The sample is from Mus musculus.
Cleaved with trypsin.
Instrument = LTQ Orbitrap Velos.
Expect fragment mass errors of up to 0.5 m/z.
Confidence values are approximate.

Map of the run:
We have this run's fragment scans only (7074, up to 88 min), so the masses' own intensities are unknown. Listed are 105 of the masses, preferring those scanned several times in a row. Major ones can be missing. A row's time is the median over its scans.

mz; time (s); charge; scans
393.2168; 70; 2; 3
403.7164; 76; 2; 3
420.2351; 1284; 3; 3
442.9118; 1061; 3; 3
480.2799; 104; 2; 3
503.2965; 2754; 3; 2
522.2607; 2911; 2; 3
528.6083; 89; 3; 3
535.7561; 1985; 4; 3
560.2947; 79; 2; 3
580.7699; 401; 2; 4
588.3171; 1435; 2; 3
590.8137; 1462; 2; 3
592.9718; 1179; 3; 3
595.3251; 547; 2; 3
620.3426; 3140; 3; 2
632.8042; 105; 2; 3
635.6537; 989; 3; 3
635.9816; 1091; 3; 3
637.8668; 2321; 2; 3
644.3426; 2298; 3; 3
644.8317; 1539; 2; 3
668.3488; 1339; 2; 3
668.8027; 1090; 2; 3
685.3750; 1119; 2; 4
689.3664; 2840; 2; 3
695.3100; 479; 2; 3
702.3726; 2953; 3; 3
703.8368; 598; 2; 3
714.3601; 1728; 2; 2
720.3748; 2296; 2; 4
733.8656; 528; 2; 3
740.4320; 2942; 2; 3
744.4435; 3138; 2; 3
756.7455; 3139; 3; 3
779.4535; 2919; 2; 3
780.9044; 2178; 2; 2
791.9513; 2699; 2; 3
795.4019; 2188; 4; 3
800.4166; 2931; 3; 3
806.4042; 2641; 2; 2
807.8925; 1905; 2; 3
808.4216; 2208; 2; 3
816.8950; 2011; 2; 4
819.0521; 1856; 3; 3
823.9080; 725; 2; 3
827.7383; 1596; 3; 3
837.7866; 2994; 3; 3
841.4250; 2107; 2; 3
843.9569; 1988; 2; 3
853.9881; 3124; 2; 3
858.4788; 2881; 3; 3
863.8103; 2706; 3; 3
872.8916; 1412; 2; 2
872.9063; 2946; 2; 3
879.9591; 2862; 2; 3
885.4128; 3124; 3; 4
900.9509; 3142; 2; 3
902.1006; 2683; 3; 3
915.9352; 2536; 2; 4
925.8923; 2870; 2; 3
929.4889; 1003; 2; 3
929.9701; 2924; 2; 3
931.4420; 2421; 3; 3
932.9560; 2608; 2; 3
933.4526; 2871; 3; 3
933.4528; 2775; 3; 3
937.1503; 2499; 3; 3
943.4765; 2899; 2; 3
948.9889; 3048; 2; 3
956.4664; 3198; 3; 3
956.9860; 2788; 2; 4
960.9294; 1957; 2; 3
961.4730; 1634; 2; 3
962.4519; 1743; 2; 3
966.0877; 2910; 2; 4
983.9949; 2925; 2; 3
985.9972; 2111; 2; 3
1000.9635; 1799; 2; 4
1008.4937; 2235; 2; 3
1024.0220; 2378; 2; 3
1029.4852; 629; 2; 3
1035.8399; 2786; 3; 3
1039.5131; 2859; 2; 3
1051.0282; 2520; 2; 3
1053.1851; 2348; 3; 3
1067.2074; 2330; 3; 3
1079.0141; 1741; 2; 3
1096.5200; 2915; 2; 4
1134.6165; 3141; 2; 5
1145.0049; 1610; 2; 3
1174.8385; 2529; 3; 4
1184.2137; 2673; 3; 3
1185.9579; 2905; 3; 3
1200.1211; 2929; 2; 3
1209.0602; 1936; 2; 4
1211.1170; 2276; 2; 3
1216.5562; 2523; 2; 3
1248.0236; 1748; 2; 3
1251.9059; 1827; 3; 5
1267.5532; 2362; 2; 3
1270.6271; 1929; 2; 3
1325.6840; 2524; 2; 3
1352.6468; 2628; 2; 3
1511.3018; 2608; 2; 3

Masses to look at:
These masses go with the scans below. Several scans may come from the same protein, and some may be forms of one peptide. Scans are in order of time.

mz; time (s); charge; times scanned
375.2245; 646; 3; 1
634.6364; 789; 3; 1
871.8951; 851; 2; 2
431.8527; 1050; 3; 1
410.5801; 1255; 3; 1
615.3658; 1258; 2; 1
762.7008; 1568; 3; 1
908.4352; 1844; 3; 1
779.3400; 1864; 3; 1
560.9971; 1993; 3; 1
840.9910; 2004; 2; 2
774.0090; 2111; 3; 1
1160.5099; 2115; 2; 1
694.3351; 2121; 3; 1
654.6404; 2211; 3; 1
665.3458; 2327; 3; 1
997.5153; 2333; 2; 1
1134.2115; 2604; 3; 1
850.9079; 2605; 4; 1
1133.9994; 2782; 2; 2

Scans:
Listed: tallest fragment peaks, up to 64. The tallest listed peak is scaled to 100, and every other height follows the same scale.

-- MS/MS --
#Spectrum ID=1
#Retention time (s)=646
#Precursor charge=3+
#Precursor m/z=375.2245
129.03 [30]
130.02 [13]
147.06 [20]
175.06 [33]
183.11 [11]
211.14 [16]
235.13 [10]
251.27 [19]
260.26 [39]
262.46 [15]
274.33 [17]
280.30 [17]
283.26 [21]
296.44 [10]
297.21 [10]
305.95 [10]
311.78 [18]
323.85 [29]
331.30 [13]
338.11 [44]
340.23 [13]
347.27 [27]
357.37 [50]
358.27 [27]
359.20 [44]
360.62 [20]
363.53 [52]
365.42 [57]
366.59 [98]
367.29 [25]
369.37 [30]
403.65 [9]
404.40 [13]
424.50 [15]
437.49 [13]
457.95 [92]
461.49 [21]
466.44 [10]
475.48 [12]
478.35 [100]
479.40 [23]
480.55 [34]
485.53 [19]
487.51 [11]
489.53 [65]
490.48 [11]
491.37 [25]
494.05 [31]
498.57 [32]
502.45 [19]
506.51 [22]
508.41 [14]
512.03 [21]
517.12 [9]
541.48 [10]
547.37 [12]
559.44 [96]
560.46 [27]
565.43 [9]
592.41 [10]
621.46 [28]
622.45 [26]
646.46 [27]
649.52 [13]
Candidate: HLNLSGNKIK
Match confidence: high
From: Acidic leucine-rich nuclear phosphoprotein 32 family member A (Anp32a, O35381) (or a close relative)
Assigned peaks: b2 251.27, y2 260.26, y5++ 280.30, b5++ 283.26, b6++ 311.78, b3-H2O 347.27, y8++ 437.49, b4 478.35, b4 isotope 479.40, b9++ 489.53, y9++ 494.05, y4 502.45, b5-H2O 547.37, y5 559.44, y5 isotope 560.46, b5 565.43, y6 646.46

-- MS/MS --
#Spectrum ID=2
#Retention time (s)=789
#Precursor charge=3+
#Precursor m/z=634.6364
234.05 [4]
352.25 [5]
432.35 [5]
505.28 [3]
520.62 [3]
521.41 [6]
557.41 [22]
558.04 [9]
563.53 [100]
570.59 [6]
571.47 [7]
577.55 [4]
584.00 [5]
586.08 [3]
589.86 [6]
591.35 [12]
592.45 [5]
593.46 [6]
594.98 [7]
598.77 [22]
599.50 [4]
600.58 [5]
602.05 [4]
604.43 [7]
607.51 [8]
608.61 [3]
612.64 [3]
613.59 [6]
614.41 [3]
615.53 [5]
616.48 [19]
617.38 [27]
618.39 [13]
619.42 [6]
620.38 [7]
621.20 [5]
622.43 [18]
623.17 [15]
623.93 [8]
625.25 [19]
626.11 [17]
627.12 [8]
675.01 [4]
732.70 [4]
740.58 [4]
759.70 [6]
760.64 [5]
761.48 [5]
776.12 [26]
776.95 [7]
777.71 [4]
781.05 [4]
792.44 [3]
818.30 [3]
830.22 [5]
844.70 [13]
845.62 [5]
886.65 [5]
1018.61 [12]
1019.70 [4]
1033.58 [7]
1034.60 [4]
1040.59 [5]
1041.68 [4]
Candidate: TLHSDNEGSVIDDSRTR
Match confidence: high
From: AH receptor-interacting protein (Aip, O08915)
Assigned peaks: b3 352.25, y3 432.35, y15-H2O+++ 557.41, y15+++ 563.53, y5-NH3 617.38, y5-NH3 isotope 618.39, y12++ 675.01, y14++ 776.12, y15++ 844.70, b10 1040.59

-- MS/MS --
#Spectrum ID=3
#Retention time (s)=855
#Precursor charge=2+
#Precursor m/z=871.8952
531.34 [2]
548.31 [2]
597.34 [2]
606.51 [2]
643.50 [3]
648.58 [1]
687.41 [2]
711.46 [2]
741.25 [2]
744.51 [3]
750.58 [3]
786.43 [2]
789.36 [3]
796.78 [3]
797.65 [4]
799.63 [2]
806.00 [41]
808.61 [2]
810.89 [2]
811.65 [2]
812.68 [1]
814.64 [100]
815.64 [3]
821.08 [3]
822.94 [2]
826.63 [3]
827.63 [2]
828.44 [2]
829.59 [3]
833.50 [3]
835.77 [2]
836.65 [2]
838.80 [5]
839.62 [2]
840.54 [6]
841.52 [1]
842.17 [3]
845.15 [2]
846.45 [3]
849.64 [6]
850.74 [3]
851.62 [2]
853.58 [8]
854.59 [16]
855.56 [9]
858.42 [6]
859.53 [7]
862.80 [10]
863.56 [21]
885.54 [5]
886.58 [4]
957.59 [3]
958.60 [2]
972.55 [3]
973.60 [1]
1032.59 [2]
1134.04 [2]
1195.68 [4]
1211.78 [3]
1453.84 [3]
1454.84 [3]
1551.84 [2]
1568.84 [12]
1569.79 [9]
Candidate: DQTGNNRVFYGNSDR
Match confidence: high
From: Retinoschisin (Rs1, Q9Z1L4)
Assigned peaks: y5 548.31, y6 711.46, y13++ 750.58, b7 786.43, y14++ 814.64, y7-H2O 840.54, y7 858.42, precursor-H2O++ 862.80, b8 885.54, y8 957.59, y8 isotope 958.60, b9 1032.59, b10 1195.68, b13 1453.84, b13 isotope 1454.84, b14-NH3 1551.84, b14 1568.84, b14 isotope 1569.79

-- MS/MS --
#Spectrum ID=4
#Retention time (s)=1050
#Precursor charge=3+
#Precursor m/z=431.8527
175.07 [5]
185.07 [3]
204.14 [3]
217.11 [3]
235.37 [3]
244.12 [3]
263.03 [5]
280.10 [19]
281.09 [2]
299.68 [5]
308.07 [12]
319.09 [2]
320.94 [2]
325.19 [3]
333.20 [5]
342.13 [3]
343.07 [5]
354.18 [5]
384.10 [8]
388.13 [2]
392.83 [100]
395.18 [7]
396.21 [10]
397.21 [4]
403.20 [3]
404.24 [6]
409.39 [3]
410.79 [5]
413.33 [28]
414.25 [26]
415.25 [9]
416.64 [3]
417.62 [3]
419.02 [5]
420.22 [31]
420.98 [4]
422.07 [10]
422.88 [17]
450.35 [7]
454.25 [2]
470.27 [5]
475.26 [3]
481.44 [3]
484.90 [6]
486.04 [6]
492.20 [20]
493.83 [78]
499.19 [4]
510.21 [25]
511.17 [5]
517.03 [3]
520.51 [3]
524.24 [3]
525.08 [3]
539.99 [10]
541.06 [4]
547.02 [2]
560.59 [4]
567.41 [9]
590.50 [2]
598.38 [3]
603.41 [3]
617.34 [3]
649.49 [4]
Candidate: C(cam)FSDWGAHSAR
Match confidence: high
From: Gamma-crystallin N (Crygn, Q8VHL5)
Assigned peaks: y1 175.07, a2 280.10, b2 308.07, y3 333.20, y7++ 392.83, b3 395.18, y4 470.27, b4-H2O 492.20, y9++ 493.83, b4 510.21, b4 isotope 511.17, y10++ 567.41, y6 598.38

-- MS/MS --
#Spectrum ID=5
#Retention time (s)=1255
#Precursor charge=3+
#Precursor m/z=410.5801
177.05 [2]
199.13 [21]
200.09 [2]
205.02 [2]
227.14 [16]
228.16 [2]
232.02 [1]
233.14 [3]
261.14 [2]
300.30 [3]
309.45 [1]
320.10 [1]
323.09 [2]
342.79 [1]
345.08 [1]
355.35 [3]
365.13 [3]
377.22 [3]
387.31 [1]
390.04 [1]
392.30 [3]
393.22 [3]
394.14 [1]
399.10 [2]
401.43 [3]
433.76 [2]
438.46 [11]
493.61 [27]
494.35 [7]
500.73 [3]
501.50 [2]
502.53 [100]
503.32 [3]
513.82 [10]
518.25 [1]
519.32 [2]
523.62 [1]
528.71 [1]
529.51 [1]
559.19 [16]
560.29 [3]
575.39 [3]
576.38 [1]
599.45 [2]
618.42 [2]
Candidate: LIQFEPQKVK
Match confidence: high
From: Recoverin (Rcvrn, P34057)
Assigned peaks: a2 199.13, b2 227.14, y5++ 300.30, b3 355.35, y7++ 438.46, y4 or y8++ 502.53, y9++ 559.19, y5 599.45

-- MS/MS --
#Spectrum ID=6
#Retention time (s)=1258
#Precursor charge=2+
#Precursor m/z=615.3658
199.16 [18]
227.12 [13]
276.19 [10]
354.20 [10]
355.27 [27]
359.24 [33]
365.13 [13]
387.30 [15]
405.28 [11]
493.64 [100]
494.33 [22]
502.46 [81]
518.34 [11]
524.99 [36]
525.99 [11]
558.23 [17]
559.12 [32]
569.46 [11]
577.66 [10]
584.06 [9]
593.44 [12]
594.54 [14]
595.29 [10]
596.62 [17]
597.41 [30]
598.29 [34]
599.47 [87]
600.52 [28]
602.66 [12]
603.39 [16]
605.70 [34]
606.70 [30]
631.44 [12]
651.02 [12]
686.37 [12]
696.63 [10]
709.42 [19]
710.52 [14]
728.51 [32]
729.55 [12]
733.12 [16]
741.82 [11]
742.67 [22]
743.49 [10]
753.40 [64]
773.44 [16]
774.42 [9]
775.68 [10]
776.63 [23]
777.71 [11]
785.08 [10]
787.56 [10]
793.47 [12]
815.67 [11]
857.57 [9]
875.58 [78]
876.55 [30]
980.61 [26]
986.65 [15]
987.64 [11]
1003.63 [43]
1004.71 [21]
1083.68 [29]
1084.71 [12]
The same neutral mass as scan 5, in a different charge state and at about the same time. The peaks in common include scan 5's b2, b3, y5 and y9++.
Candidate: LIQFEPQKVK
Match confidence: high
From: Recoverin (Rcvrn, P34057)
Assigned peaks: a2 199.16, b2 227.12, b3 355.27, y4 or b4 502.46, y9++ 559.12, y5 599.47, y5 isotope 600.52, a5 603.39, b5 631.44, y6 728.51, y6 isotope 729.55, y7-H2O 857.57, y7 875.58, y7 isotope 876.55, y8-NH3 986.65, y8-NH3 isotope 987.64, y8 1003.63, y8 isotope 1004.71, b9 1083.68, b9 isotope 1084.71

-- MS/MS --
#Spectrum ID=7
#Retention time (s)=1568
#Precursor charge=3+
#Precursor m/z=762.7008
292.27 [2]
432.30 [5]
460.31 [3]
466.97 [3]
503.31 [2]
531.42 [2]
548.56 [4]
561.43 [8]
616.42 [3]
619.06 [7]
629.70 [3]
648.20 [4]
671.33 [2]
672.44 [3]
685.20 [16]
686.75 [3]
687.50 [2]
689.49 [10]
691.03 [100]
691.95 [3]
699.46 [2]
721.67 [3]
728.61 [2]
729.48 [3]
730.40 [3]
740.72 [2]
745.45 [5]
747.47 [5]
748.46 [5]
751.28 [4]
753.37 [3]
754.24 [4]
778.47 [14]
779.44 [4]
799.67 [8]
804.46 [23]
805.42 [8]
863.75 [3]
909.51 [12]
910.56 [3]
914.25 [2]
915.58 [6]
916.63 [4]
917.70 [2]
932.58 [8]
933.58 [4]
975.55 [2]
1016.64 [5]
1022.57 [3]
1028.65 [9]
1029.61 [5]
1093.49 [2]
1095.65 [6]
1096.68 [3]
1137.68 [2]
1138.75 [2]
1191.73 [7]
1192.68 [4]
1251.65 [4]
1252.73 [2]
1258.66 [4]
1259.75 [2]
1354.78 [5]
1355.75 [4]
Candidate: TDERLNWIYYKDQTGNNR
Match confidence: high
From: Retinoschisin (Rs1, Q9Z1L4)
Assigned peaks: y4 460.31, y8++ 466.97, y9++ 548.56, y5 561.43, y6-NH3 672.44, y6 689.49, y16+++ 691.03, b6 729.48, b12++ 799.67, y7 804.46, y7 isotope 805.42, b13++ 863.75, y8 932.58, b8 1028.65, b8 isotope 1029.61, y9 1095.65, y9 isotope 1096.68, b9 1191.73, b9 isotope 1192.68, y10 1258.66, y10 isotope 1259.75, b10 1354.78, b10 isotope 1355.75

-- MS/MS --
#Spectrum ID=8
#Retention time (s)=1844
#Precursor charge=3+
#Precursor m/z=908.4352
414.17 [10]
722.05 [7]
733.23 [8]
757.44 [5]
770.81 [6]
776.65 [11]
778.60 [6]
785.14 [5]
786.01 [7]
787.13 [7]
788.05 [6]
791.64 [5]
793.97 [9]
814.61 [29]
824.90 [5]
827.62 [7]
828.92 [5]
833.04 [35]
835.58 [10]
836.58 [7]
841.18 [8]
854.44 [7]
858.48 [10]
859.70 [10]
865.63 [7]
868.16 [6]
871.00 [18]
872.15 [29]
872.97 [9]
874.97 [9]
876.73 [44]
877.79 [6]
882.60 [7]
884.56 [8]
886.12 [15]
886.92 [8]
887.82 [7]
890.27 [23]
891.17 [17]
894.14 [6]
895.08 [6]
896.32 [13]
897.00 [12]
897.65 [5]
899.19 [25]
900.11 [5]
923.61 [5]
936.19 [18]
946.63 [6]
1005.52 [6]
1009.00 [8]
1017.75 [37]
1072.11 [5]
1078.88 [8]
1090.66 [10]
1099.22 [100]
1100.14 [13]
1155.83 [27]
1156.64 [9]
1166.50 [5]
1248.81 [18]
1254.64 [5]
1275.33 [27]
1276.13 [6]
Candidate: LNWIYYKDQTGNNRVFYGNSDR
Match confidence: fairly high
From: Retinoschisin (Rs1, Q9Z1L4)
Assigned peaks: b3 414.17, y14++ 814.61, y20+++ 833.04, y7 858.48, y21+++ 871.00, y15++ 872.15, b14-H2O++ 874.97, y16++ 936.19, y17++ 1017.75, y18++ 1099.22, y19++ 1155.83, y20++ 1248.81, b21++ 1275.33

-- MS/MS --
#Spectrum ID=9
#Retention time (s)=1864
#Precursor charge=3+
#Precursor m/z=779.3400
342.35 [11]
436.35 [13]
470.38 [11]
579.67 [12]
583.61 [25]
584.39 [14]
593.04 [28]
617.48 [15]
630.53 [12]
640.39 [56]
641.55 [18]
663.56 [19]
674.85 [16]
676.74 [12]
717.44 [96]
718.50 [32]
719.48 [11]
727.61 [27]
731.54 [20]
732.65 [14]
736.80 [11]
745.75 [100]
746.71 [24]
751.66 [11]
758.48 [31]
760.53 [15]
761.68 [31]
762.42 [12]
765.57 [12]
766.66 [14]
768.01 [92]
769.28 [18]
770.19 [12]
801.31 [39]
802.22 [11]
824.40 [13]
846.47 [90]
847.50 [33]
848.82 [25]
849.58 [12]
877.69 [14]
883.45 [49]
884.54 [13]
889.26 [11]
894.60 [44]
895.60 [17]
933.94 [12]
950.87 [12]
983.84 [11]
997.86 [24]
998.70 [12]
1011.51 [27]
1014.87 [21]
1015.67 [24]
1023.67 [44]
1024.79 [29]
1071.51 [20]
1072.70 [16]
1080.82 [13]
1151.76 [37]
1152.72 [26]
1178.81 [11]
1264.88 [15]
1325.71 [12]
Candidate: KLEVFGDC(cam)DNFQDQGFM(ox)NR
Match confidence: high
From: Gamma-crystallin N (Crygn, Q8VHL5)
Assigned peaks: y3 436.35, b4 470.38, b5 617.48, y5 640.39, y5 isotope 641.55, b11++ 663.56, b12++ 727.61, b14++ 848.82, b15++ 877.69, y7 883.45, y7 isotope 884.54, y15++ 933.94, b16++ 950.87, y8 1011.51, b17-H2O++ 1015.67, b11 1325.71

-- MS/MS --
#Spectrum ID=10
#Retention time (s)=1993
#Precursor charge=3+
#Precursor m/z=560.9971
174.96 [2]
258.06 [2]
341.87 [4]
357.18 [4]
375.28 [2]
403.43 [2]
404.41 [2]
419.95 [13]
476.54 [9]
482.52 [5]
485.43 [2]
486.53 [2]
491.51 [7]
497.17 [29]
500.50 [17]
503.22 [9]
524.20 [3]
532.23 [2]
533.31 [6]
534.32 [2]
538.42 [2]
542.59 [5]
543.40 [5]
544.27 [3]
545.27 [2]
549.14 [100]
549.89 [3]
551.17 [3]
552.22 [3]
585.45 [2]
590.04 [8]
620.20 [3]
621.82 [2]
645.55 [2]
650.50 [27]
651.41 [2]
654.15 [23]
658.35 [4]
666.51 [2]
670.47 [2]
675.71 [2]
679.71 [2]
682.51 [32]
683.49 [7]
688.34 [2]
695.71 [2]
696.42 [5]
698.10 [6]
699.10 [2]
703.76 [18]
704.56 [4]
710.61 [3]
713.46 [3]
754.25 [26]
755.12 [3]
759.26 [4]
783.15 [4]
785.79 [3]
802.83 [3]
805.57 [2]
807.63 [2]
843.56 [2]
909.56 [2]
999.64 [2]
Candidate: SSTVQNLLRPPIISR
Match confidence: high
From: Retinoschisin (Rs1, Q9Z1L4)
Assigned peaks: b3-H2O 258.06, y7++ 419.95, y8++ 476.54, y13-H2O+++ 497.17, b9++ 500.50, b5 503.22, b10++ 549.14, y10++ 590.04, y11++ or b12++ 654.15, y6 682.51, y6 isotope 683.49, y12++ 703.76, b13++ 710.61, y13++ or b14++ 754.25, b9 999.64

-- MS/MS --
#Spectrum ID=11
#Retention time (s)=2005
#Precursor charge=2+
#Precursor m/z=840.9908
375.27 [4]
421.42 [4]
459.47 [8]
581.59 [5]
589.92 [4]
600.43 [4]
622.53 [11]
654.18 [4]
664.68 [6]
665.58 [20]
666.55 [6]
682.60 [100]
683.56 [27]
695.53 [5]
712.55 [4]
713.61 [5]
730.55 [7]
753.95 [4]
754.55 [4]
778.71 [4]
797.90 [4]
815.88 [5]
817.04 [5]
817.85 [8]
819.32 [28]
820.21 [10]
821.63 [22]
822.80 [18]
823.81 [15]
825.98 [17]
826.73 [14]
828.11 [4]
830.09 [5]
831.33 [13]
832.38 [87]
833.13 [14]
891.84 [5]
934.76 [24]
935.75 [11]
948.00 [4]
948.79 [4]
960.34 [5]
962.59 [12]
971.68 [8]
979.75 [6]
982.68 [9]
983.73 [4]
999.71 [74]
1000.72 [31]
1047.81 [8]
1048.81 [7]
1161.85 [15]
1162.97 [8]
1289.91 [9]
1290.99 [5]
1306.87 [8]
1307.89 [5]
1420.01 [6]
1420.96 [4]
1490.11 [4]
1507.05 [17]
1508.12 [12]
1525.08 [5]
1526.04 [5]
Same neutral mass as scan 10, at another charge and at about the same time. Shared peaks include scan 10's b9, y6 and y10++.
Candidate: SSTVQNLLRPPIISR
Match confidence: high
From: Retinoschisin (Rs1, Q9Z1L4)
Assigned peaks: y10++ 589.92, b6-NH3 600.43, y6-H2O 664.68, y6-NH3 665.58, y6-NH3 isotope 666.55, y6 682.60, y6 isotope 683.56, b7-H2O 712.55, b7-NH3 713.61, b7 730.55, y7-NH3 821.63, precursor-H2O++ 832.38, y8-NH3 934.76, y8-NH3 isotope 935.75, a9 971.68, b9-NH3 982.68, b9-NH3 isotope 983.73, b9 999.71, b9 isotope 1000.72, y9-NH3 1047.81, y9-NH3 isotope 1048.81, y10-NH3 1161.85, y10-NH3 isotope 1162.97, b12-NH3 or y11-NH3 1289.91, b13 1420.01, b13 isotope 1420.96, y13 or b14 1507.05

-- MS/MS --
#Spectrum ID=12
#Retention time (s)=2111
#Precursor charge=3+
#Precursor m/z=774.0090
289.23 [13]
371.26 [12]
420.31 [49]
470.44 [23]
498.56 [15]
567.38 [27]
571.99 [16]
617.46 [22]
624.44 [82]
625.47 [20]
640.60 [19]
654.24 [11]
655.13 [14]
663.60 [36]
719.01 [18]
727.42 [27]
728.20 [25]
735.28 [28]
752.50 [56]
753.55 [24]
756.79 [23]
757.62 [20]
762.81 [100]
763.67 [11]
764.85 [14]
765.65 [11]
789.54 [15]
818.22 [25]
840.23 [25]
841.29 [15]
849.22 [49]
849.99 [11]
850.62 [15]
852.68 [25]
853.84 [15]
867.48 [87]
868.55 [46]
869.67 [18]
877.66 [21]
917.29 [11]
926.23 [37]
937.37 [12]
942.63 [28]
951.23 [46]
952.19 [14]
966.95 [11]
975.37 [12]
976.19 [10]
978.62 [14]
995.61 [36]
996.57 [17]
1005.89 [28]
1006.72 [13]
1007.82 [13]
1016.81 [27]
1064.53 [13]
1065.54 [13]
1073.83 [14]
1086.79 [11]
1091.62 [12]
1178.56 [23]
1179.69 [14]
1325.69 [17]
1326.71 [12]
Against scan 9, the neutral mass is about 15.99 Da lighter. The peaks in common include scan 9's b4, b5, b11, b11++, b12++, b14++, b15++ and b16++. Shifted by that mass, divided by the ion's charge: scan 9's y3 to 420.31, y5 to 624.44, y7 to 867.48, y8 to 995.61, y15++ to 926.23.
Candidate: KLEVFGDC(cam)DNFQDQGFMNR
Match confidence: high
From: Gamma-crystallin N (Crygn, Q8VHL5)
Assigned peaks: y2 289.23, b3 371.26, y3 420.31, b4 470.44, y8++ 498.56, y4 567.38, y9++ 571.99, b5 617.46, y5 624.44, y5 isotope 625.47, b11++ 663.60, b12++ 727.42, y6 752.50, y6 isotope 753.55, b7 789.54, b14++ 849.22, y14++ 852.68, y7 867.48, y7 isotope 868.55, b15++ 877.66, y15++ 926.23, b16++ 951.23, y16++ 975.37, y8 995.61, y8 isotope 996.57, b17++ 1016.81, b9 or b18-H2O++ 1064.53, b18++ 1073.83, b10 1178.56, b10 isotope 1179.69, b11 1325.69, b11 isotope 1326.71

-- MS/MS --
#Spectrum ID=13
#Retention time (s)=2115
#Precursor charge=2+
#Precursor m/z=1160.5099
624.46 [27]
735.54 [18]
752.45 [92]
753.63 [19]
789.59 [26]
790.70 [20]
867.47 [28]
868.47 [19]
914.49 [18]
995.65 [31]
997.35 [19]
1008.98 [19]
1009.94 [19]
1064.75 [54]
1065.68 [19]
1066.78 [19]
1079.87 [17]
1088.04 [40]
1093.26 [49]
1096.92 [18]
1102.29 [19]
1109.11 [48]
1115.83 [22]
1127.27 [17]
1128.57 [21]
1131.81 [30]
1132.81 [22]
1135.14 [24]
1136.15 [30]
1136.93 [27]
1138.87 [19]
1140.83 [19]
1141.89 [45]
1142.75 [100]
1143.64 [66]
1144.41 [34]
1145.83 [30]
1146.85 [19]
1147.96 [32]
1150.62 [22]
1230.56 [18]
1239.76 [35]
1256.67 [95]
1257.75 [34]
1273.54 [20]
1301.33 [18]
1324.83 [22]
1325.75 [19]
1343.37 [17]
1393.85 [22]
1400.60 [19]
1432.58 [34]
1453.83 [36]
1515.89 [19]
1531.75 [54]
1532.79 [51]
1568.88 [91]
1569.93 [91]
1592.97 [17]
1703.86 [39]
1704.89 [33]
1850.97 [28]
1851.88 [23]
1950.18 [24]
The same neutral mass as scan 12, in a different charge state and at about the same time. The peaks in common include that scan's b7, y5, y6, y7 and y8.
Candidate: KLEVFGDC(cam)DNFQDQGFMNR
Match confidence: high
From: Gamma-crystallin N (Crygn, Q8VHL5)
Assigned peaks: y5 624.46, y6-NH3 735.54, y6 752.45, y6 isotope 753.63, b7 789.59, y7 867.47, y7 isotope 868.47, y8 995.65, b9 1064.75, b9 isotope 1065.68, y18++ 1096.92, y9 1142.75, y9 isotope 1143.64, y10 1256.67, y10 isotope 1257.75, b12 1453.83, y12 1531.75, y12 isotope 1532.79, b13 1568.88, b13 isotope 1569.93, y14 1703.86, y14 isotope 1704.89, y15 1850.97, y15 isotope 1851.88

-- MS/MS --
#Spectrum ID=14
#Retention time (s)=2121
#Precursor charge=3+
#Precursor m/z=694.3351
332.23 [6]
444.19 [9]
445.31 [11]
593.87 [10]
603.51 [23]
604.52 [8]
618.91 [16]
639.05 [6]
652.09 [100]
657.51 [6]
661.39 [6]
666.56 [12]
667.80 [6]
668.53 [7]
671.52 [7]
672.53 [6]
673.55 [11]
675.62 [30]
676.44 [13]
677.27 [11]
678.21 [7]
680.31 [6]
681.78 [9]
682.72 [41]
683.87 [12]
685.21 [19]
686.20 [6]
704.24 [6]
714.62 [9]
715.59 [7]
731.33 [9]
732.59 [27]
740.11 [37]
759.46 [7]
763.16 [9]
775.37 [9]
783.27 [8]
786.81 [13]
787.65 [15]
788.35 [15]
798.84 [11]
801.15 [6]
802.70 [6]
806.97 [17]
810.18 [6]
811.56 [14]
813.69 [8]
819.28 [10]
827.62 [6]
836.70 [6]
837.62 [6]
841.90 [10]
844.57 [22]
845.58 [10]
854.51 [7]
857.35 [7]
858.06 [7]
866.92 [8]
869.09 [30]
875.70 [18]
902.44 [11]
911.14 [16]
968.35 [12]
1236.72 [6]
Candidate: EDDKLTEEEFIEGTLANK
Match confidence: fairly high
From: Recoverin (Rcvrn, P34057)
Assigned peaks: y3 332.23, y4 445.31, y6 603.51, y6 isotope 604.52, b10++ 618.91, b11++ 675.62, b6-NH3 685.21, b6-NH3 isotope 686.20, b12++ 740.11, b13-H2O++ 759.46, b14++ 819.28, b15++ 875.70, b16++ 911.14, b10 1236.72

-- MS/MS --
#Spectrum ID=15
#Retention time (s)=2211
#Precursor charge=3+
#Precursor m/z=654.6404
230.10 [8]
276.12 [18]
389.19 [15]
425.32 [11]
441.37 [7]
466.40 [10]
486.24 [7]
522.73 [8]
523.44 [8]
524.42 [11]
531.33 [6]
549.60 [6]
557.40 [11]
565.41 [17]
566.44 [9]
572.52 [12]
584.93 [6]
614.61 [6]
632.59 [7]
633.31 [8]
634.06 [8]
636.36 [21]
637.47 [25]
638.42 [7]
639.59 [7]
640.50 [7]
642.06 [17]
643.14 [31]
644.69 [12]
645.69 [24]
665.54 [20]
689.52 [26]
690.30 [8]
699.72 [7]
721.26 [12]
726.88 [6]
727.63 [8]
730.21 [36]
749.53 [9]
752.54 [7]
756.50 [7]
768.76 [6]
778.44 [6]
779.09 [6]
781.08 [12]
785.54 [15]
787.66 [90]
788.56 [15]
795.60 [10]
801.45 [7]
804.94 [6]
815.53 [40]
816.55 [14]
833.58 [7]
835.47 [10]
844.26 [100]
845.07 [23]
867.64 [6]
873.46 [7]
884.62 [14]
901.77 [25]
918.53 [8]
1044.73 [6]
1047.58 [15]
Candidate: C(cam)DIDEWVTKYSVQYR
Match confidence: high
From: Retinoschisin (Rs1, Q9Z1L4)
Assigned peaks: b2 276.12, b3 389.19, y3 466.40, b4-H2O 486.24, y8++ 522.73, y4 565.41, y9++ 572.52, b5 633.31, y10++ 665.54, y11++ 730.21, y12++ 787.66, b6-H2O 801.45, y6 815.53, y6 isotope 816.55, y13++ 844.26, y14++ 901.77, b7 918.53, y8 1044.73

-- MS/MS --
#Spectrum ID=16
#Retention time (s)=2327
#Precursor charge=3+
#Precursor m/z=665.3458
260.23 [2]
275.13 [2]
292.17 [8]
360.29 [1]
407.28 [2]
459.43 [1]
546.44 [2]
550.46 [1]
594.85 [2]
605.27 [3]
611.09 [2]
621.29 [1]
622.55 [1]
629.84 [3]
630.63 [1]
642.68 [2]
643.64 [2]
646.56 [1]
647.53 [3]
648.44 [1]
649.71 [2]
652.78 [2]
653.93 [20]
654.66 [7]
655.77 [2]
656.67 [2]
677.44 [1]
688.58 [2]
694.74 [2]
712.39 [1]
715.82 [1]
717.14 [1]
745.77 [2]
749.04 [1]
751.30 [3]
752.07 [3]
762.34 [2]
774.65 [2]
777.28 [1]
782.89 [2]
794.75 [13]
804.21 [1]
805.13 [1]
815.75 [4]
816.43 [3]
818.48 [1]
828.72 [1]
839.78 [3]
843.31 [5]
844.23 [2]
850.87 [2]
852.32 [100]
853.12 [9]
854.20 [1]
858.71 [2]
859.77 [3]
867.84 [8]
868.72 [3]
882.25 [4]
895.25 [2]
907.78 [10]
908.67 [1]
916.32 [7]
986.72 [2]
Candidate: YQDSSQWLQIDLKEIK
Match confidence: high
From: Retinoschisin (Rs1, Q9Z1L4)
Assigned peaks: y2 260.23, b2 292.17, y10++ 643.64, y13++ or b13-H2O++ 794.75, y14++ 852.32, b14++ 867.84, b7 895.25, y15-NH3++ 907.78

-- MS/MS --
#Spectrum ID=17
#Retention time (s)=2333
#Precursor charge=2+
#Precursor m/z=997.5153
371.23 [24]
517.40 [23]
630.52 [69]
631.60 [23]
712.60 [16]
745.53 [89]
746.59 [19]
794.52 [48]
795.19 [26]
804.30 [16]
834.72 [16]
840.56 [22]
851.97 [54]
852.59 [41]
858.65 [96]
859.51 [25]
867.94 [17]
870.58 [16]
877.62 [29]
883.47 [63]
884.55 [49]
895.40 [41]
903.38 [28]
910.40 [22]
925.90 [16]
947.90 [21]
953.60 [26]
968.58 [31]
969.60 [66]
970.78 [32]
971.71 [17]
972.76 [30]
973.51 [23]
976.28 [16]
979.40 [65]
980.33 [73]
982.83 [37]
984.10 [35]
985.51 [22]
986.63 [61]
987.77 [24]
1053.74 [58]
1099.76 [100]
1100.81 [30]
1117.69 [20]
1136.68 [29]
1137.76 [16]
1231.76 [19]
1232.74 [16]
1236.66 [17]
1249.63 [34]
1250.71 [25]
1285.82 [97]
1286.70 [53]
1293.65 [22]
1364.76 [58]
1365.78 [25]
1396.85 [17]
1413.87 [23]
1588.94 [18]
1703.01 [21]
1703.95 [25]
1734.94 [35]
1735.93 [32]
Candidate: YQDSSQWLQIDLKEIK
Match confidence: high
From: Retinoschisin (Rs1, Q9Z1L4)
Assigned peaks: y3-H2O 371.23, y4 517.40, y5 630.52, y5 isotope 631.60, y6 745.53, y6 isotope 746.59, y13++ 794.52, y7-H2O 840.56, y14++ 851.97, y7 858.65, y7 isotope 859.51, b7 895.40, y8 986.63, y8 isotope 987.77, y9 1099.76, y9 isotope 1100.81, b9 1136.68, b9 isotope 1137.76, b10 1249.63, b10 isotope 1250.71, y10 1285.82, y10 isotope 1286.70, b11 1364.76, b11 isotope 1365.78, y11-NH3 1396.85, y11 1413.87, y14 1703.01, y14 isotope 1703.95, b14 1734.94, b14 isotope 1735.93

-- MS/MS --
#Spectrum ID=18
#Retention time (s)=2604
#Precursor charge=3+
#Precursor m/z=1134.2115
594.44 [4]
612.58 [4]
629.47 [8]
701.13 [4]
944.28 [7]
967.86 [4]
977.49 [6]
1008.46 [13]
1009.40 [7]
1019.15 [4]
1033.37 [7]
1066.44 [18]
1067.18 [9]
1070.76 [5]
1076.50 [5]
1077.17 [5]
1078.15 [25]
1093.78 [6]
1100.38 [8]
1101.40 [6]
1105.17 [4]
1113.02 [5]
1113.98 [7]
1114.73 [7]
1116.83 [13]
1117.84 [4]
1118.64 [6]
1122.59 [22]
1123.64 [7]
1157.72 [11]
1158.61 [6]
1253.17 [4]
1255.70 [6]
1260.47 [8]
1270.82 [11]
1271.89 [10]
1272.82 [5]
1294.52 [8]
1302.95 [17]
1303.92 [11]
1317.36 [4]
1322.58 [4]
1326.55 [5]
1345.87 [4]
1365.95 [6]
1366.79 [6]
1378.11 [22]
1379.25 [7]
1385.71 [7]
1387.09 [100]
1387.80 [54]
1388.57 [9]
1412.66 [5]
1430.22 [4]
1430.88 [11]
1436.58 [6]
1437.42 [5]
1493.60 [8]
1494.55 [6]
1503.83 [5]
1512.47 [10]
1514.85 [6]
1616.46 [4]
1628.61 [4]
Candidate: SSGLANVPAPGPERDHTTVEDLGGC(cam)LVEYMTK
Match confidence: fairly high
From: Phakinin (Bfsp2, Q6NVD9)
Assigned peaks: b7 629.47, b19++ 944.28, b29+++ or b20++ 1008.46, b21++ 1066.44, b22++ 1122.59, y10 1157.72, y10 isotope 1158.61, y11 1270.82, y11 isotope 1271.89, y23++ 1302.95, b27++ 1365.95, y25-H2O++ or y25-NH3++ 1378.11, y12 1385.71, y25++ 1387.09, y26++ 1436.58, y27++ 1493.60, y13 1514.85

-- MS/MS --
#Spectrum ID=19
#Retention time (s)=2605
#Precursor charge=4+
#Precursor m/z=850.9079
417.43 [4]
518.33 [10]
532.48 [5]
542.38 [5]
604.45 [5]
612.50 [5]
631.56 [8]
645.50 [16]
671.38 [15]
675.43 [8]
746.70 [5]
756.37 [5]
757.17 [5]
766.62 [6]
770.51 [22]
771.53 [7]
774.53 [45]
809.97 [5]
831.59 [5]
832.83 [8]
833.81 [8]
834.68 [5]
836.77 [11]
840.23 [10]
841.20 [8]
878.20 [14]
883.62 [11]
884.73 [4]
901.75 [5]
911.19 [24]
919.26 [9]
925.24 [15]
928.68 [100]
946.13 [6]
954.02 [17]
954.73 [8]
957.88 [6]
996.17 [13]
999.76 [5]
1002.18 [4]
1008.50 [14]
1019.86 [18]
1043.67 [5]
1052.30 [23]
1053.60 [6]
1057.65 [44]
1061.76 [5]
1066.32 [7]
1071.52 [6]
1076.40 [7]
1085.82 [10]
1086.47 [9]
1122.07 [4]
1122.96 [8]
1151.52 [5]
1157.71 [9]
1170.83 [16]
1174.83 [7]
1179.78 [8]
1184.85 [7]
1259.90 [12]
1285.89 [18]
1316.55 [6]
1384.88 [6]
Same neutral mass as scan 18, in a different charge state and at about the same time. Shared peaks include scan 18's b21++, b22++ and y10.
Candidate: SSGLANVPAPGPERDHTTVEDLGGC(cam)LVEYMTK
Match confidence: high
From: Phakinin (Bfsp2, Q6NVD9)
Assigned peaks: y4 542.38, b7-NH3 612.50, y5 671.38, y6 770.51, y6 isotope 771.53, y22+++ 836.77, b25+++ 840.23, b26+++ 878.20, y7 883.62, y7 isotope 884.73, b27+++ 911.19, y25+++ 925.24, b28+++ 954.02, y27+++ 996.17, b20++ or b29+++ 1008.50, y28+++ 1019.86, y8 1043.67, b30+++ 1052.30, b21++ 1066.32, b31+++ 1085.82, b22++ 1122.96, y10 1157.71, b24-H2O++ 1170.83, b24++ 1179.78, b25++ 1259.90

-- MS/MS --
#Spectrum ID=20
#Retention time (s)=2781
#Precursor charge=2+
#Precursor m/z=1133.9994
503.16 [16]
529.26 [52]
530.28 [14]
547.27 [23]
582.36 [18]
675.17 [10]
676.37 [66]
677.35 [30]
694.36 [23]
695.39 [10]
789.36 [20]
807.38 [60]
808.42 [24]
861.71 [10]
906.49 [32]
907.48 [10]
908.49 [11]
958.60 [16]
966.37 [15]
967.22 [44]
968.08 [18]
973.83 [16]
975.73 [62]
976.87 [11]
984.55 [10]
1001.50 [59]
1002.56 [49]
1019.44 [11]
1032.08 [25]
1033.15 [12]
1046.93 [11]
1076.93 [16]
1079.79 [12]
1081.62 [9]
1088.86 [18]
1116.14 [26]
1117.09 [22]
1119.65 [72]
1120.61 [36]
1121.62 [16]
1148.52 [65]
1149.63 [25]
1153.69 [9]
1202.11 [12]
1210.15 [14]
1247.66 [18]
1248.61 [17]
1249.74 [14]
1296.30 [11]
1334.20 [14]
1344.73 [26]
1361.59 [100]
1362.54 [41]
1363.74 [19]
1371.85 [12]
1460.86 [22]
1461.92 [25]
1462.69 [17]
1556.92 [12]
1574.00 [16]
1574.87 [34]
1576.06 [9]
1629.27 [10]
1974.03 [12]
Candidate: (ac)-C(cam)DQTFLVNVFGSC(cam)DKC(cam)FK
Match confidence: high
From: Guanine nucleotide-binding protein subunit beta-5 (Gnb5, P62881)
Assigned peaks: b4-H2O 529.26, b4 547.27, y4 582.36, b5-H2O 676.37, b5 694.36, b5 isotope 695.39, b6-H2O 789.36, b6 807.38, b6 isotope 808.42, b7 906.49, b7 isotope 907.48, y16++ 975.73, y8-NH3 984.55, y8 1001.50, b9 1119.65, b9 isotope 1120.61, y9 1148.52, y9 isotope 1149.63, y10 1247.66, y11-NH3 1344.73, y11 1361.59, y11 isotope 1362.54, y12 1460.86, b16 1974.03

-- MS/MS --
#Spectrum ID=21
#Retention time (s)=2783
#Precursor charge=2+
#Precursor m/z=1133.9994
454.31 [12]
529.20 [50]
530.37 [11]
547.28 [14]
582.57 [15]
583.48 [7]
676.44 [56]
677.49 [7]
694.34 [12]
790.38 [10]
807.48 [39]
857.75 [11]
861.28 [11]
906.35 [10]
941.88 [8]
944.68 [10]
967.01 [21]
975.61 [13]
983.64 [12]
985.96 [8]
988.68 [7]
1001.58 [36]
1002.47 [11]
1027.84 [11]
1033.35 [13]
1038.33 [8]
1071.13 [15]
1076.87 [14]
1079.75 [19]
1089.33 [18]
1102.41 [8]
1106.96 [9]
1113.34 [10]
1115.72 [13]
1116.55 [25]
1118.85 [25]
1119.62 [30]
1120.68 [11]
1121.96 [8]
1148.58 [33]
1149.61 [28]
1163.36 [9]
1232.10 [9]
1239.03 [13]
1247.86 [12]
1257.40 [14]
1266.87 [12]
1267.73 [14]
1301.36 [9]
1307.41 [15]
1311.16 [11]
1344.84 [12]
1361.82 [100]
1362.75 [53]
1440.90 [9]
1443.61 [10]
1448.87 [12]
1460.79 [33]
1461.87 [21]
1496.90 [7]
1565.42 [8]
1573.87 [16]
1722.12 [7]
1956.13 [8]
Same precursor as scan 20 and at about the same time. Recurring here: that scan's b6, b9, y4, y8, y9, y11, y12 and y16++.
Candidate: (ac)-C(cam)DQTFLVNVFGSC(cam)DKC(cam)FK
Match confidence: high
From: Guanine nucleotide-binding protein subunit beta-5 (Gnb5, P62881)
Assigned peaks: y3 454.31, b4-H2O 529.20, b4-H2O isotope 530.37, b4 547.28, y4 582.57, y4 isotope 583.48, b5-H2O 676.44, b5-H2O isotope 677.49, b5 694.34, b6-NH3 790.38, b6 807.48, y14++ 861.28, y7 944.68, y16++ 975.61, y8 1001.58, y17++ 1033.35, b9 1119.62, b9 isotope 1120.68, y9 1148.58, y9 isotope 1149.61, y11 1361.82, y11 isotope 1362.75, y12 1460.79, y12 isotope 1461.87, y13 1573.87

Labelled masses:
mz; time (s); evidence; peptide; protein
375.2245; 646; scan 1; HLNLSGNKIK; Anp32a (or a close relative)
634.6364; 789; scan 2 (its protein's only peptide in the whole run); TLHSDNEGSVIDDSRTR; Aip (rests on one peptide)
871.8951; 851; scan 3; DQTGNNRVFYGNSDR; Rs1
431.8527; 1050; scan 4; C(cam)FSDWGAHSAR; Crygn
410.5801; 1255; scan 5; LIQFEPQKVK; Rcvrn
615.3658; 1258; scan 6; LIQFEPQKVK; Rcvrn
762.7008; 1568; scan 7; TDERLNWIYYKDQTGNNR; Rs1
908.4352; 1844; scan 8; LNWIYYKDQTGNNRVFYGNSDR; Rs1
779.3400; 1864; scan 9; KLEVFGDC(cam)DNFQDQGFM(ox)NR; Crygn
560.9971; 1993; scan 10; SSTVQNLLRPPIISR; Rs1
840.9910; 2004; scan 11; SSTVQNLLRPPIISR; Rs1
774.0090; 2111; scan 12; KLEVFGDC(cam)DNFQDQGFMNR; Crygn
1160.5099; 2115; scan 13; KLEVFGDC(cam)DNFQDQGFMNR; Crygn
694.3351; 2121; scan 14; EDDKLTEEEFIEGTLANK; Rcvrn
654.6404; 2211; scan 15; C(cam)DIDEWVTKYSVQYR; Rs1
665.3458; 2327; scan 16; YQDSSQWLQIDLKEIK; Rs1
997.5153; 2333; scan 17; YQDSSQWLQIDLKEIK; Rs1
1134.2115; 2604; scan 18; SSGLANVPAPGPERDHTTVEDLGGC(cam)LVEYMTK; Bfsp2
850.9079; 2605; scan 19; SSGLANVPAPGPERDHTTVEDLGGC(cam)LVEYMTK; Bfsp2
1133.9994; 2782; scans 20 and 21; (ac)-C(cam)DQTFLVNVFGSC(cam)DKC(cam)FK; Gnb5

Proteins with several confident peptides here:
- Scans 3, 7, 8, 10, 11, 15, 16 and 17: 6 peptides of Retinoschisin (Rs1, Q9Z1L4). These scans cover residues 116-131 and 142-197 of its 224 residues.
- Scans 4, 9, 12 and 13: 2 peptides of Gamma-crystallin N (Crygn, Q8VHL5). These scans cover residues 20-38 and 162-172 of its 183 residues.
- Scans 5, 6 and 14: 2 peptides of Recoverin (Rcvrn, P34057). These scans cover residues 163-180 and 185-194 of its 202 residues.